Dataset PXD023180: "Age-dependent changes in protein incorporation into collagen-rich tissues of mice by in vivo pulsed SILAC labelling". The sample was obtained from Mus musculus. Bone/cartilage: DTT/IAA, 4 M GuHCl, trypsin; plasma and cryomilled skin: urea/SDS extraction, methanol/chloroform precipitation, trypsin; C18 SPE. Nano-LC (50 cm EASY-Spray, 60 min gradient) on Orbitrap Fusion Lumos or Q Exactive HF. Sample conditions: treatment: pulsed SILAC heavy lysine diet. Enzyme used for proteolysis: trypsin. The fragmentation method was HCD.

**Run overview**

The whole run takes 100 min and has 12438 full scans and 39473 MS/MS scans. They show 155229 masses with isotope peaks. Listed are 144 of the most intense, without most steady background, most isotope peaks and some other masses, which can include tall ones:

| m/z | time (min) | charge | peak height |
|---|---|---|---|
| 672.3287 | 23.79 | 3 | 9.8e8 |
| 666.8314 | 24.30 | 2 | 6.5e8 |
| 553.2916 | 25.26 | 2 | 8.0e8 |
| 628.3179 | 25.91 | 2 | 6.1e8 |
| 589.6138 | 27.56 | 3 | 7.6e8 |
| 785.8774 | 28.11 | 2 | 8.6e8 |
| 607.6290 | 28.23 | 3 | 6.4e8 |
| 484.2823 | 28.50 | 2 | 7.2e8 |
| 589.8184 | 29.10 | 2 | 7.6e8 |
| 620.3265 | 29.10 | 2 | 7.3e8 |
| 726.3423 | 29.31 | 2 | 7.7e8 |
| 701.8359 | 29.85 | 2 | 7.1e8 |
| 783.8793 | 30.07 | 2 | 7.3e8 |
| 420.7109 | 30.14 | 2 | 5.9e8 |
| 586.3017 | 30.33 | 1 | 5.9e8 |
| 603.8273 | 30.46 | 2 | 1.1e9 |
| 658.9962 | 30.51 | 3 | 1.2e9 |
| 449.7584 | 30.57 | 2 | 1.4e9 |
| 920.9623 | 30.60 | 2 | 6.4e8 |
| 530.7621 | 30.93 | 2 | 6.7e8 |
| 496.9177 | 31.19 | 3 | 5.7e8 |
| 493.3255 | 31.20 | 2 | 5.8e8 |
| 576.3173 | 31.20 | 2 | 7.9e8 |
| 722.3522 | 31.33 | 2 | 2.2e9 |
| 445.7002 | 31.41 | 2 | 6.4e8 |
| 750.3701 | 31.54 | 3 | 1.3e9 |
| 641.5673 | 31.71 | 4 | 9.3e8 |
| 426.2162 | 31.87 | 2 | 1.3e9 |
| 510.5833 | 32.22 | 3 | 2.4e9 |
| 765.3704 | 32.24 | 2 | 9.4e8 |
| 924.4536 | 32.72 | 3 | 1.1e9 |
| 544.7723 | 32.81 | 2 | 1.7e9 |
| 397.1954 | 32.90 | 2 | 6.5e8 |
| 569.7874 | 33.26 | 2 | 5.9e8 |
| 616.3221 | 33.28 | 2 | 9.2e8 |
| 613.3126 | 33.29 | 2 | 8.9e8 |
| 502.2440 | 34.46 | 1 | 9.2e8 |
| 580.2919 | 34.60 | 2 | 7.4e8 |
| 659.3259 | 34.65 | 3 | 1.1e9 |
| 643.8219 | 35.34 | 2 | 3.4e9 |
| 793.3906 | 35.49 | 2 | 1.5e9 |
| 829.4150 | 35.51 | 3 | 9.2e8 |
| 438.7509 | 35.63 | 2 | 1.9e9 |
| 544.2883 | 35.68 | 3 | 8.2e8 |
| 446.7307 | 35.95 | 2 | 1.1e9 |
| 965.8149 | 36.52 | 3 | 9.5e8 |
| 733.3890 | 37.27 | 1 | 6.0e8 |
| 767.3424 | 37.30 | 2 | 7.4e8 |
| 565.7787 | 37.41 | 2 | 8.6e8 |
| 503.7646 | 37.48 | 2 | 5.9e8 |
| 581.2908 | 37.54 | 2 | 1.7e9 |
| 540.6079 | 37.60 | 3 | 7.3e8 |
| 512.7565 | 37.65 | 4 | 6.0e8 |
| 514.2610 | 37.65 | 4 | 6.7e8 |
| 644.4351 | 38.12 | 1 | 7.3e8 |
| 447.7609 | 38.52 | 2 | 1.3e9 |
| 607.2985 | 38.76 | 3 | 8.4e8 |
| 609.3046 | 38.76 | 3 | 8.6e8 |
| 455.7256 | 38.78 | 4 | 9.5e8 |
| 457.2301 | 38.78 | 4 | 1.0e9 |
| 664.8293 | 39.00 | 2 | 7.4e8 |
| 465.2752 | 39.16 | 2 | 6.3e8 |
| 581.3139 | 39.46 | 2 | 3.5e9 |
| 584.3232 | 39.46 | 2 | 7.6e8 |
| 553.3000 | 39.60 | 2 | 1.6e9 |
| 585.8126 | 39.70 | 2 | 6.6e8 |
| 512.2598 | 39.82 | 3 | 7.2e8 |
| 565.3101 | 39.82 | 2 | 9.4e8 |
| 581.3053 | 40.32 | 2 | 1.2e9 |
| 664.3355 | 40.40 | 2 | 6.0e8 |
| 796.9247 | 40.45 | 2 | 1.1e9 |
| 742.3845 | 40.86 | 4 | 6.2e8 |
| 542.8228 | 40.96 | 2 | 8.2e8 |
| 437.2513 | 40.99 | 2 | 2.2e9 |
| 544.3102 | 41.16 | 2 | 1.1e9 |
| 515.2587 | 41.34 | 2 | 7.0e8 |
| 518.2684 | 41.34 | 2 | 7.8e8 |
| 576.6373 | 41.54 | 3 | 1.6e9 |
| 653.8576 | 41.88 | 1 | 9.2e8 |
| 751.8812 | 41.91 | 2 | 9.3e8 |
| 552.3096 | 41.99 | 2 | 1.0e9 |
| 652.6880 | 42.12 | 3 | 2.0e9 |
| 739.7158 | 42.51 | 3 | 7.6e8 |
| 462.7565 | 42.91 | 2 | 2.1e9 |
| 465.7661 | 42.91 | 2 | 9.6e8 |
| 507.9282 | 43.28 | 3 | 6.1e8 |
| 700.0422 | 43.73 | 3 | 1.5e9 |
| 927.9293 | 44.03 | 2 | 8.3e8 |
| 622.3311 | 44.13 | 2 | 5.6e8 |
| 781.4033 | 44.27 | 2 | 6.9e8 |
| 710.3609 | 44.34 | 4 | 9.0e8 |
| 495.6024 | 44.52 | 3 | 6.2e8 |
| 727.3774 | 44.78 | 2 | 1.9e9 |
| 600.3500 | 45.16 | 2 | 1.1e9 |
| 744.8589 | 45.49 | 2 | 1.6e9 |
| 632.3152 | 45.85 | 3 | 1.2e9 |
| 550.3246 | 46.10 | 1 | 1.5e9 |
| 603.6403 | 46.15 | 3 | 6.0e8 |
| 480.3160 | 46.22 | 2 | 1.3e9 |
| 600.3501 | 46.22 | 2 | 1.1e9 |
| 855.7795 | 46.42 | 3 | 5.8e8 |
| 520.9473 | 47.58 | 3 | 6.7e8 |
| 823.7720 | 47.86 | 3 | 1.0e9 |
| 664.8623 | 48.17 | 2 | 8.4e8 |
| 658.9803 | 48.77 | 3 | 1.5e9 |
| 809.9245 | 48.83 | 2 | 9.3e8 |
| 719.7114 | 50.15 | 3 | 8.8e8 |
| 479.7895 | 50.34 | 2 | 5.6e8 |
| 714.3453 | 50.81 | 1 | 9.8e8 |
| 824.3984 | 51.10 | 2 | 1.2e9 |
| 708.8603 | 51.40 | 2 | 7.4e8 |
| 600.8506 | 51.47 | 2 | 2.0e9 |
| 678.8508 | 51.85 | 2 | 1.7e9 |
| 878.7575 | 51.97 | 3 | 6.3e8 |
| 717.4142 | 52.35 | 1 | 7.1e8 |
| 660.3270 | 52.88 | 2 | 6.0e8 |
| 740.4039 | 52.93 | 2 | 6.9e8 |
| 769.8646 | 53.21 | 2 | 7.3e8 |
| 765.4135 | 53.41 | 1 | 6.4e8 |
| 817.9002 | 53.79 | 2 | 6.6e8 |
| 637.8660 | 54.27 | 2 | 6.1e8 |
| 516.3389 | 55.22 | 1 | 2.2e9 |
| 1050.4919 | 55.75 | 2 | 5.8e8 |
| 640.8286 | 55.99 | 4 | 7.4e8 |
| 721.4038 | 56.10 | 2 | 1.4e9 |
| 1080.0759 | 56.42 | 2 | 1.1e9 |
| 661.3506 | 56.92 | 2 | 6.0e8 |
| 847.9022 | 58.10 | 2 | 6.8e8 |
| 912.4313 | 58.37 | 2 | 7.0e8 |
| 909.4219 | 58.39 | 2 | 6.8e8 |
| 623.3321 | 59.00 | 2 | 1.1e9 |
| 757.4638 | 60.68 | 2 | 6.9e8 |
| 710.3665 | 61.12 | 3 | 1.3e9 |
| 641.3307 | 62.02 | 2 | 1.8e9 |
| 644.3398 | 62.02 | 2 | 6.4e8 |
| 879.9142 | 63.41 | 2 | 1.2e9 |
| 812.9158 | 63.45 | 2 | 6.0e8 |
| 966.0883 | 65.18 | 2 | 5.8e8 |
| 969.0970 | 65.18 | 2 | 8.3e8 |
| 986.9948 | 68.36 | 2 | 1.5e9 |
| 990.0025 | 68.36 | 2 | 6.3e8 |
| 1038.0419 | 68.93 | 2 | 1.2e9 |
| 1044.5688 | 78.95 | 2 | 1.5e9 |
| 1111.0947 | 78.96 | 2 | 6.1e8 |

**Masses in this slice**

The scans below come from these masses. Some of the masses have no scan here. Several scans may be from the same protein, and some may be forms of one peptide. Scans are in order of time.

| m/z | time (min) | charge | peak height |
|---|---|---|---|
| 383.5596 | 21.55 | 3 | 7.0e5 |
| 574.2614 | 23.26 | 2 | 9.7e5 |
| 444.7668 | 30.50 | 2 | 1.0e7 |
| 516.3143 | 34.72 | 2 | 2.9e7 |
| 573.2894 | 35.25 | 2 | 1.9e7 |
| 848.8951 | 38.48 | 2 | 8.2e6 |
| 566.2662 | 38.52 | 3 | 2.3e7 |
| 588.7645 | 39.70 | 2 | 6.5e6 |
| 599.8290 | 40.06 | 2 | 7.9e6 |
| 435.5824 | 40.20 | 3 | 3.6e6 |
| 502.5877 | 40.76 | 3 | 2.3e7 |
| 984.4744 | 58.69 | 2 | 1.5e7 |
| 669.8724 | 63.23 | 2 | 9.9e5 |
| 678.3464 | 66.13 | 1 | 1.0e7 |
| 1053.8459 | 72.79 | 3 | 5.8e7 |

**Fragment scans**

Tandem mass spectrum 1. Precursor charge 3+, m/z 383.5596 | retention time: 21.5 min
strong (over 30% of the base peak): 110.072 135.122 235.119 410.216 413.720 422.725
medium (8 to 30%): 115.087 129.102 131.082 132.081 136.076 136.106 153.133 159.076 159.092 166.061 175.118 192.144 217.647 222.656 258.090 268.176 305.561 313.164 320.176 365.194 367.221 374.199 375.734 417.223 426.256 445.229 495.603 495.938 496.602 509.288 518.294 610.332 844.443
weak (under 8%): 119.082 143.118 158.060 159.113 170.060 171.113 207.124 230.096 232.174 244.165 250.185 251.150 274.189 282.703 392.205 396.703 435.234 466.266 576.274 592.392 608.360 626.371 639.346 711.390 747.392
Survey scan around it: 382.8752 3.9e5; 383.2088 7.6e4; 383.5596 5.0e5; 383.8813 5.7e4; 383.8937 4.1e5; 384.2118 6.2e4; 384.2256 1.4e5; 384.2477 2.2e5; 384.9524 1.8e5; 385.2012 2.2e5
Identified fragments: imm(H) at 110.07 | y1-H2O at 135.12 | y1-NH3 at 136.11 | a2 at 143.12 | y1 at 153.13 | b2 at 171.11 | y2 at 313.16 | y6-H2O(2+) at 365.19 | y6(2+) at 374.20 | y3-H2O at 392.21 | y3 at 410.22 | y7-H2O(2+) at 413.72 | y7(2+) at 422.73 | GK[Label:13C(6)]PH internal at 426.26 | PHTV internal at 435.23 | y4 at 509.29 | y9(2+) at 518.29 | y5 at 610.33 | y6 at 747.39 | y7 at 844.44
Candidates, best first:
- IGK[Label:13C(6)]PHTVPC[Carbamidomethyl]K[Label:13C(6)] - 99%
Protein: Small ribosomal subunit protein uS5 (Rps2, P25444)

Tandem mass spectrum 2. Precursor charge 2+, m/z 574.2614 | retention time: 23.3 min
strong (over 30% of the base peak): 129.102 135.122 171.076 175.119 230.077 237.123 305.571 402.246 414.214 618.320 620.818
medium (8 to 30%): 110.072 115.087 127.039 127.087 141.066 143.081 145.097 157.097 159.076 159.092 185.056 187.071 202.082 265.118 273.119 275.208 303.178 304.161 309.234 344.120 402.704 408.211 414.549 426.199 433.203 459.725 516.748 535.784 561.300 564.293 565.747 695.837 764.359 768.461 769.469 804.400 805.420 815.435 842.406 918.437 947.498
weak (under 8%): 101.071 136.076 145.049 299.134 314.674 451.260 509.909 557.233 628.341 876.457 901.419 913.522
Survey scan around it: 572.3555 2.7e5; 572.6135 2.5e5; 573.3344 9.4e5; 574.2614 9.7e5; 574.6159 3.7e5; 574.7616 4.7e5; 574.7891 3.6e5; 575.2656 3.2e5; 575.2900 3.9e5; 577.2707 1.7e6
Identified fragments: imm(W) at 159.09 | y1 at 175.12 | a2 at 202.08 | b2 at 230.08 | y2 at 304.16 | b3 at 344.12 | y6(2+) at 402.70 | y3 at 433.20 | y7(2+) at 459.73 | y8(2+) at 516.75 | y4 at 561.30 | prec-NH3(2+) at 565.75 | y5 at 618.32 | y6 at 804.40 | y7-NH3 at 901.42 | y7 at 918.44
Candidates, best first:
- DNNWGKEER - 99%
Protein: Galectin-3 (Lgals3, P16110)

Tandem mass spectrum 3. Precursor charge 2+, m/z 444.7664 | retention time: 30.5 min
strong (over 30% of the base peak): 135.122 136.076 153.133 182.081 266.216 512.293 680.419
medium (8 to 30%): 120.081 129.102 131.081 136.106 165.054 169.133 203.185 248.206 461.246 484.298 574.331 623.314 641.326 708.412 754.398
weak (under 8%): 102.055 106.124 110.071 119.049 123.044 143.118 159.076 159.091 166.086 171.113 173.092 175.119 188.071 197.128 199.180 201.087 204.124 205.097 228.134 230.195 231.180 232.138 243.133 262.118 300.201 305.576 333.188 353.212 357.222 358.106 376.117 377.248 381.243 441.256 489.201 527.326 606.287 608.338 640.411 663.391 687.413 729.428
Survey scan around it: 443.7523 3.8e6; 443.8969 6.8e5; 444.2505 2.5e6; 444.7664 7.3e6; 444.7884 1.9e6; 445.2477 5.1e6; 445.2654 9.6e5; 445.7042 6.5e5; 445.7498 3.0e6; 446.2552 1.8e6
Identified fragments: imm(E) at 102.06 | y1-H2O at 135.12 | y1-NH3 at 136.11 | y1 at 153.13 | b2-H2O at 230.20 | b2-NH3 at 231.18 | b2 at 248.21 | y2 at 266.22 | EMD-H2O internal at 358.11 | EMD internal at 376.12 | b3 at 377.25 | y3 at 381.24 | LEMD internal at 489.20 | b5-NH3 at 606.29 | b5 at 623.31 | y5 at 641.33
Candidates, best first:
- K[Label:13C(6)]LEMDLK[Label:13C(6)] - 99%
Protein: Myosin-9 (Myh9, Q8VDD5)

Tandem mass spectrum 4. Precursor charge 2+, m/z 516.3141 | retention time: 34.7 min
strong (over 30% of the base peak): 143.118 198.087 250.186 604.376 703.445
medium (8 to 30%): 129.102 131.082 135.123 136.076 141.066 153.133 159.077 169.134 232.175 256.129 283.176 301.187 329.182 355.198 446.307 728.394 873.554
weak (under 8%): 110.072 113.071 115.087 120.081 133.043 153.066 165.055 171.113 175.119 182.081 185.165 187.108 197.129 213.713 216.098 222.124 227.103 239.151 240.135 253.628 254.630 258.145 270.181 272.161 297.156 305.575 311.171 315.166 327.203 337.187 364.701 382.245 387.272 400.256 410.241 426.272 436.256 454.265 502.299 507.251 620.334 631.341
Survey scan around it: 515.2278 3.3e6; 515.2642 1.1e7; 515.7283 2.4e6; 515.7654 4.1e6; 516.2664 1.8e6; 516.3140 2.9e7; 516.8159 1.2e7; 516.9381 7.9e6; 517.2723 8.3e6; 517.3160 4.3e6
Identified fragments: a2 at 131.08 | y1-H2O at 135.12 | b2-H2O at 141.07 | GI-CO internal at 143.12 | y1 at 153.13 | b2 at 159.08 | PV-CO internal at 169.13 | GI internal at 171.11 | VS internal at 187.11 | PV internal at 197.13 | b3-H2O at 198.09 | b3 at 216.10 | y2-H2O at 232.18 | VSA-H2O internal at 240.14 | y2 at 250.19 | SAP internal at 256.13 | VSA internal at 258.15 | GIV internal at 270.18 | TGI internal at 272.16 | a4 at 301.19 | b4-H2O at 311.17 | b4 at 329.18 | VSAP internal at 355.20 | y8-NH3(2+) at 400.26 | b5-H2O at 410.24 | y4 at 446.31 | y6 at 604.38 | y7 at 703.45 | y9 at 873.55
Candidates, best first:
- GTGIVSAPVPK[Label:13C(6)] - 99%
Protein: Small ribosomal subunit protein uS5 (Rps2, P25444)

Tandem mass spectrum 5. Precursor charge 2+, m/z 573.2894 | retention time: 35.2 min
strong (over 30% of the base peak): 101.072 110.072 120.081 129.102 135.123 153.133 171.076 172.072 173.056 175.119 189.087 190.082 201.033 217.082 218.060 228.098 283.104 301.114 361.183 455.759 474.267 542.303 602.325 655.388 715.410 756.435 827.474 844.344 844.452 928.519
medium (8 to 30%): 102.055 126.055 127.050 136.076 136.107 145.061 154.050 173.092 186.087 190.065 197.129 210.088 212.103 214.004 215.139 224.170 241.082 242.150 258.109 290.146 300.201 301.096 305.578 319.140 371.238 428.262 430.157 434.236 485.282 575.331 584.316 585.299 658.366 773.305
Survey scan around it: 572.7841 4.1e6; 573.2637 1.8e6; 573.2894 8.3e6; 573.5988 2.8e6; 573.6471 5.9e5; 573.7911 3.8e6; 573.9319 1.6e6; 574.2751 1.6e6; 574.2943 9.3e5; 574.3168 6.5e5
Identified fragments: imm(F) at 120.08 | y1-H2O at 135.12 | y1-NH3 at 136.11 | y1 at 153.13 | a2 at 190.07 | b2 at 218.06 | y2 at 224.17 | b3-H2O at 301.10 | GNF internal at 319.14 | y3 at 371.24 | y9-H2O(2+) at 455.76 | y4 at 485.28 | y5 at 542.30 | y6 at 655.39 | y7 at 756.44 | y8 at 827.47 | y9 at 928.52
Candidates, best first:
- GC[Carbamidomethyl]TATLGNFAK[Label:13C(6)] - 99%
Protein: Small ribosomal subunit protein uS5 (Rps2, P25444)

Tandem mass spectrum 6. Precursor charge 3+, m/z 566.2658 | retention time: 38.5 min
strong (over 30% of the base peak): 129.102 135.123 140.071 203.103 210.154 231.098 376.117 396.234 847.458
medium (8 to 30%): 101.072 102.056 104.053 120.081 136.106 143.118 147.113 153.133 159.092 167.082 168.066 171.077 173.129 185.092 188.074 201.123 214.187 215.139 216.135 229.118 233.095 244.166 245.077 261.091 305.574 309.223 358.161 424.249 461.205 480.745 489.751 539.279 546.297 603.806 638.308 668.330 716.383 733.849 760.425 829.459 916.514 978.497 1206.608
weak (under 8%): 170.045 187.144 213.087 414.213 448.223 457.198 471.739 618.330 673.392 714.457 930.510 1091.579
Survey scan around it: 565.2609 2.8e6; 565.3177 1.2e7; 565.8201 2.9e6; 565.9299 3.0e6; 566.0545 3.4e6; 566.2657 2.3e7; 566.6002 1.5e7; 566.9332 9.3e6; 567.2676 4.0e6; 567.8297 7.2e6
Identified fragments: imm(E) at 102.06 | imm(M) at 104.05 | y1-H2O at 135.12 | y1-NH3 at 136.11 | y1 at 153.13 | DL-CO internal at 201.12 | a2 at 203.10 | y2 at 210.15 | b2-H2O at 213.09 | DL internal at 229.12 | b2 at 231.10 | EM-CO internal at 233.10 | ED internal at 245.08 | EM internal at 261.09 | y3 at 309.22 | EDL internal at 358.16 | MED internal at 376.12 | y4 at 424.25 | y9-H2O(2+) at 480.75 | y9(2+) at 489.75 | y5 at 539.28 | y10(2+) at 546.30 | y11(2+) at 603.81 | y12(2+) at 668.33 | y6 at 673.39 | y13(2+) at 733.85 | y7 at 760.43 | y8 at 847.46 | y9 at 978.50 | y10 at 1091.58 | y11 at 1206.61
Candidates, best first:
- TEMEDLMSSK[Label:13C(6)]DDVGK[Label:13C(6)] - 99%
Protein: Myosin-9 (Myh9, Q8VDD5)

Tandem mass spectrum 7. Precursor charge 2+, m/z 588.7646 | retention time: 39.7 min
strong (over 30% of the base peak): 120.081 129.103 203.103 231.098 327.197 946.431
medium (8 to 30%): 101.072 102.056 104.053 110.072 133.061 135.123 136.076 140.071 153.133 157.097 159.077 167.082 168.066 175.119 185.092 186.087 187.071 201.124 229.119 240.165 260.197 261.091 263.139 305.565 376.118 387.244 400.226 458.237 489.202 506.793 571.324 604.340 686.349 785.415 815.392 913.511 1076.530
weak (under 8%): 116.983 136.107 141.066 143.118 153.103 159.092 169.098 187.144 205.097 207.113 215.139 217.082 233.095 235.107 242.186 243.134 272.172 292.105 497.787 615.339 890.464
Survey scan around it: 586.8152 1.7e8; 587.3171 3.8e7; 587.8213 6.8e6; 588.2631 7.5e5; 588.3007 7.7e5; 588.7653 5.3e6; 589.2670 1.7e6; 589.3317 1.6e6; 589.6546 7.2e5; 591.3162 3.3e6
Compared with scan 6, the neutral mass is about 520.26 Da lighter. The peaks in common include that scan's b2 and y1. Shifted by that mass: that scan's y7 to 240.17 (y2 here), y8 to 327.20 (y3 here), y9 to 458.24 (y4 here), y10 to 571.32 (y5 here), y11 to 686.35 (y6 here).
Identified fragments: imm(E) at 102.06 | imm(M) at 104.05 | y1-H2O at 135.12 | y1-NH3 at 136.11 | y1 at 153.13 | a2 at 203.10 | b2 at 231.10 | y2 at 240.17 | y3 at 327.20 | MED internal at 376.12 | y4 at 458.24 | MEDL internal at 489.20 | y5 at 571.32 | y6 at 686.35 | y7 at 815.39 | y8 at 946.43
Candidates, best first:
- TEMEDLMSSK[Label:13C(6)] - 99%
Protein: Myosin-9 (Myh9, Q8VDD5)

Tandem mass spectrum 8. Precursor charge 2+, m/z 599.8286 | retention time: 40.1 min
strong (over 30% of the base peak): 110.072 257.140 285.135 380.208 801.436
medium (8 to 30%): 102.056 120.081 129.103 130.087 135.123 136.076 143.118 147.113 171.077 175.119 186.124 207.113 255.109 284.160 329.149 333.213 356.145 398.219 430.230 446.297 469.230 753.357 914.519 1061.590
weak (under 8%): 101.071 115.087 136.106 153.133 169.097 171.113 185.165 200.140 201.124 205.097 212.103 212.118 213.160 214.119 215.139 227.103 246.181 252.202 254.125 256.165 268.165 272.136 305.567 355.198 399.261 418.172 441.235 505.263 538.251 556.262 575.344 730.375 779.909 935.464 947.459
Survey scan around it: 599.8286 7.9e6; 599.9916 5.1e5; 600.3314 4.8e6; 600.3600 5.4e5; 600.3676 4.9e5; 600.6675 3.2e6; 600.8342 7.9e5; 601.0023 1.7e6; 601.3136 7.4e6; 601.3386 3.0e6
Identified fragments: imm(E) at 102.06 | imm(H) at 110.07 | imm(F) at 120.08 | y1-H2O at 129.10 | y1-NH3 at 130.09 | y1 at 147.11 | IS internal at 201.12 | PE internal at 227.10 | y2 at 246.18 | a2 at 257.14 | b2 at 285.14 | y3 at 333.21 | PEE internal at 356.15 | b3-H2O at 380.21 | b3 at 398.22 | y4 at 446.30 | LPEE internal at 469.23 | PEEIS internal at 556.26 | y5 at 575.34 | b6 at 753.36 | y7 at 801.44 | y8 at 914.52 | b8-H2O at 935.46 | y9 at 1061.59
Candidates, best first:
- HFLPEEISVK - 99%
Protein: Heat shock protein beta-6 (Hspb6, Q5EBG6)

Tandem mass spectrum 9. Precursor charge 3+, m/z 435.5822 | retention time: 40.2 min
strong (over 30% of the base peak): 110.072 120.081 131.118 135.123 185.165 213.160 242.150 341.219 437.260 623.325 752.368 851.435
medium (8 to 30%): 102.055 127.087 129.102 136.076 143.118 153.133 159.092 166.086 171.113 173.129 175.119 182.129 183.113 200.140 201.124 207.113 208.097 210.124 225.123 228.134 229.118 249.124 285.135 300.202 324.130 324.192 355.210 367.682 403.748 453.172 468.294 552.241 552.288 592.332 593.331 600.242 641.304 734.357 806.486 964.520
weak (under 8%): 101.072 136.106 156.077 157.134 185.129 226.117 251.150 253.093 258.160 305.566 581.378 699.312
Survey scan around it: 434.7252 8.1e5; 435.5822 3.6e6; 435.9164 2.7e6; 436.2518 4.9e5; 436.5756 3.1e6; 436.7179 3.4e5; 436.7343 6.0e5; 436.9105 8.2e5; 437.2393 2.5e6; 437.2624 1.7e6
Identified fragments: imm(Q) at 101.07 | imm(E) at 102.06 | imm(H) at 110.07 | imm(F) at 120.08 | y1-H2O at 135.12 | y1-NH3 at 136.11 | y1 at 153.13 | b2-NH3 at 225.12 | b2 at 242.15 | y2 at 300.20 | ADH internal at 324.13 | b3-NH3 at 324.19 | b3 at 341.22 | y6-H2O(2+) at 367.68 | y3 at 437.26 | EADH internal at 453.17 | y4 at 552.29 | y5 at 623.33 | y6-H2O at 734.36 | y6 at 752.37 | y7 at 851.44 | y8 at 964.52
Candidates, best first:
- IQVLVEADHFK[Label:13C(6)] - 99%
Protein: Galectin-3 (Lgals3, P16110)

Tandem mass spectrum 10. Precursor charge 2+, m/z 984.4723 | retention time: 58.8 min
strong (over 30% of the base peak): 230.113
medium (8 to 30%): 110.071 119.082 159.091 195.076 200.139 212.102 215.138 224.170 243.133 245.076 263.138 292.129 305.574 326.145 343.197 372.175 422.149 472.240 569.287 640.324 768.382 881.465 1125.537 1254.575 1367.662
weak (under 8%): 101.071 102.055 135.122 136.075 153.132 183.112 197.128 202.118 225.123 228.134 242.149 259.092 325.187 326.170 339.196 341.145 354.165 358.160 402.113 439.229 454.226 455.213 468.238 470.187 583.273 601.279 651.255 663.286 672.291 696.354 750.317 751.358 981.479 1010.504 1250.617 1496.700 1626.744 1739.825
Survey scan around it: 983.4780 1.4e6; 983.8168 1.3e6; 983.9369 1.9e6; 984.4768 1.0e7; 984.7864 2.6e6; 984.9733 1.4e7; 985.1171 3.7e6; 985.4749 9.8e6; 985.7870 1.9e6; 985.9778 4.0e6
Identified fragments: imm(Q) at 101.07 | imm(E) at 102.06 | y1-H2O at 135.12 | y1 at 153.13 | a2 at 202.12 | b2-H2O at 212.10 | LE-CO internal at 215.14 | y2 at 224.17 | LE-H2O internal at 225.12 | b2 at 230.11 | QL internal at 242.15 | LE internal at 243.13 | ED internal at 245.08 | EE internal at 259.09 | b3-H2O at 325.19 | b3-NH3 at 326.17 | y3 at 339.20 | b3 at 343.20 | LEE-H2O internal at 354.17 | LED internal at 358.16 | LEE internal at 372.18 | b4-H2O at 454.23 | b4-NH3 at 455.21 | y4 at 468.24 | b4 at 472.24 | y5 at 569.29 | b5-H2O at 583.27 | b5 at 601.28 | y6 at 640.32 | b6-H2O at 696.35 | y7-NH3 at 751.36 | y7 at 768.38 | y8 at 881.47 | y9 at 1010.50 | y10 at 1125.54 | y11 at 1254.58 | y12 at 1367.66 | y13 at 1496.70
Candidates, best first:
- TQLEELEDELQATEDAK[Label:13C(6)] - 99%
Protein: Myosin-9 (Myh9, Q8VDD5) (or a close relative)

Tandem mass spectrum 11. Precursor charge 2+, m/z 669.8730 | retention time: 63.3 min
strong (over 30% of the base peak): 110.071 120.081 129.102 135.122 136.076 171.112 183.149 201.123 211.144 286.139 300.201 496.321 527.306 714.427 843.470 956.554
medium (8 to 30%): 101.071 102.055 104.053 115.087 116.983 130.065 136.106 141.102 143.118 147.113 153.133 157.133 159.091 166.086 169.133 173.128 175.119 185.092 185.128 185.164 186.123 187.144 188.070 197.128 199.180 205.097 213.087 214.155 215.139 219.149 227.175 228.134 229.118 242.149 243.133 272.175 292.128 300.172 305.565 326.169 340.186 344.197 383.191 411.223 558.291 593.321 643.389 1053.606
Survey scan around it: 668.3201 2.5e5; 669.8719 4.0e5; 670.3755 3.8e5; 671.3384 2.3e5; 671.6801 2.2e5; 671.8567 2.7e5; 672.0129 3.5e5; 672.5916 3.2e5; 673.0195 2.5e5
Identified fragments: imm(E) at 102.06 | imm(F) at 120.08 | y1-H2O at 135.12 | y1-NH3 at 136.11 | a2 at 143.12 | y1 at 153.13 | PV-CO internal at 169.13 | b2 at 171.11 | PL-CO internal at 183.15 | DP-CO internal at 185.09 | PV internal at 197.13 | PL internal at 211.14 | DP internal at 213.09 | LE-CO internal at 215.14 | LE internal at 243.13 | b3 at 286.14 | y2 at 300.20 | DPL internal at 326.17 | PLE internal at 340.19 | FPV internal at 344.20 | b4 at 383.19 | PLEA internal at 411.22 | y4 at 496.32 | y9(2+) at 527.31 | PLEAF internal at 558.29 | y5 at 643.39 | y6 at 714.43 | y7 at 843.47 | y8 at 956.55 | y9 at 1053.61
Candidates, best first:
- LGDPLEAFPVFK[Label:13C(6)] - 99%
Protein: N-alpha-acetyltransferase 40 (Naa40, Q8VE10)

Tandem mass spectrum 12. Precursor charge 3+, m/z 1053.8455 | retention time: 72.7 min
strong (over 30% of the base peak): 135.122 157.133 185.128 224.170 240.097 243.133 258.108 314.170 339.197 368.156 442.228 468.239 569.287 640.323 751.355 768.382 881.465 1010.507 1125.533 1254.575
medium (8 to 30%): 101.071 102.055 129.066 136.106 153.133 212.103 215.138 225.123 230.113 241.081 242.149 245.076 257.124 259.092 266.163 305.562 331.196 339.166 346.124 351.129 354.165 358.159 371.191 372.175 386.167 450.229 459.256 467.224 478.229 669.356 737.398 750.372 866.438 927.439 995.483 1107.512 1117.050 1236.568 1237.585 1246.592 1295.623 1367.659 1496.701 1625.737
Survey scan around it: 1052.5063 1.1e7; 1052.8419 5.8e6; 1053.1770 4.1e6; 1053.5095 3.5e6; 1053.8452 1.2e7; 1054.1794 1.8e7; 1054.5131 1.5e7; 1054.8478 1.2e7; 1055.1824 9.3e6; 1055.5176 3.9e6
Against scan 10, the neutral mass is about 1191.58 Da heavier. The peaks in common include scan 10's y6, y7, y8, y9, y10, y11, y12 and y13.
Identified fragments: imm(Q) at 101.07 | imm(E) at 102.06 | y1-H2O at 135.12 | y1-NH3 at 136.11 | y1 at 153.13 | a2 at 157.13 | b2 at 185.13 | TQ-H2O internal at 212.10 | LE-CO internal at 215.14 | y2 at 224.17 | LE-H2O internal at 225.12 | TQ internal at 230.11 | EQ-H2O internal at 240.10 | EE-H2O internal at 241.08 | QL internal at 242.15 | LE internal at 243.13 | ED internal at 245.08 | QQ internal at 257.12 | EQ internal at 258.11 | EE internal at 259.09 | MK[Label:13C(6)] internal at 266.16 | b3 at 314.17 | y3 at 339.20 | TED internal at 346.12 | LEE-H2O internal at 354.17 | VEE internal at 358.16 | EQQ-H2O internal at 368.16 | LEQ internal at 371.19 | LEE internal at 372.18 | EQQ internal at 386.17 | b4 at 442.23 | y4-H2O at 450.23 | y4 at 468.24 | y5 at 569.29 | y6 at 640.32 | b6 at 669.36 | y7-H2O at 750.37 | y7-NH3 at 751.36 | y7 at 768.38 | y8 at 881.47 | b8 at 927.44 | y9 at 1010.51 | y19(2+) at 1117.05 | y10 at 1125.53 | y11-H2O at 1236.57 | y21-NH3(2+) at 1237.59 | y11 at 1254.58 | y22(2+) at 1295.62 | y12 at 1367.66 | y13 at 1496.70 | y14 at 1625.74
Candidates, best first:
- ALEQQVEEMK[Label:13C(6)]TQLEELEDELQATEDAK[Label:13C(6)] - 99%
Protein: Myosin-9 (Myh9, Q8VDD5)

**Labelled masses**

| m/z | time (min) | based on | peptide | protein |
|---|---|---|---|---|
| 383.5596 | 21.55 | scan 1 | IGK[Label:13C(6)]PHTVPC[Carbamidomethyl]K[Label:13C(6)] | Rps2 |
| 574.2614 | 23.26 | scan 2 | DNNWGKEER | Lgals3 |
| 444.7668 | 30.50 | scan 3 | K[Label:13C(6)]LEMDLK[Label:13C(6)] | Myh9 |
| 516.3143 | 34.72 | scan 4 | GTGIVSAPVPK[Label:13C(6)] | Rps2 |
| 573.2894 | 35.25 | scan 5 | GC[Carbamidomethyl]TATLGNFAK[Label:13C(6)] | Rps2 |
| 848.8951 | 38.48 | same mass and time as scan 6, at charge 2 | TEMEDLMSSK[Label:13C(6)]DDVGK[Label:13C(6)] | Myh9 |
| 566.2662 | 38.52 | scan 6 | TEMEDLMSSK[Label:13C(6)]DDVGK[Label:13C(6)] | Myh9 |
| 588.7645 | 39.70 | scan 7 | TEMEDLMSSK[Label:13C(6)] | Myh9 |
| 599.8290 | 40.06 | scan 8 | HFLPEEISVK | Hspb6 |
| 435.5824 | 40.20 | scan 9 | IQVLVEADHFK[Label:13C(6)] | Lgals3 |
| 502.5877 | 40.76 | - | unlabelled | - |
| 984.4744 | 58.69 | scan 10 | TQLEELEDELQATEDAK[Label:13C(6)] | Myh9 (or a close relative) |
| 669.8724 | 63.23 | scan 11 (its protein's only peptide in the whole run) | LGDPLEAFPVFK[Label:13C(6)] | Naa40 (rests on one peptide) |
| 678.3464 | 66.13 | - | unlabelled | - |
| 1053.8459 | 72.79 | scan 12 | ALEQQVEEMK[Label:13C(6)]TQLEELEDELQATEDAK[Label:13C(6)] | Myh9 |

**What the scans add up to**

- Scans 1, 4 and 5: 3 peptides of Small ribosomal subunit protein uS5 (Rps2, P25444). These scans cover residues 174-183, 201-211 and 228-238 of its 293 residues.
- Scans 2 and 9: 2 peptides of Galectin-3 (Lgals3, P16110). These scans cover residues 192-200 and 214-224 of its 264 residues.
- Scans 3, 6, 7, 10 and 12: 5 peptides of Myosin-9 (Myh9, Q8VDD5). These scans cover residues 1504-1518, 1529-1555 and 1614-1620 of its 1960 residues. 1 of the peptides could also come from a close relative.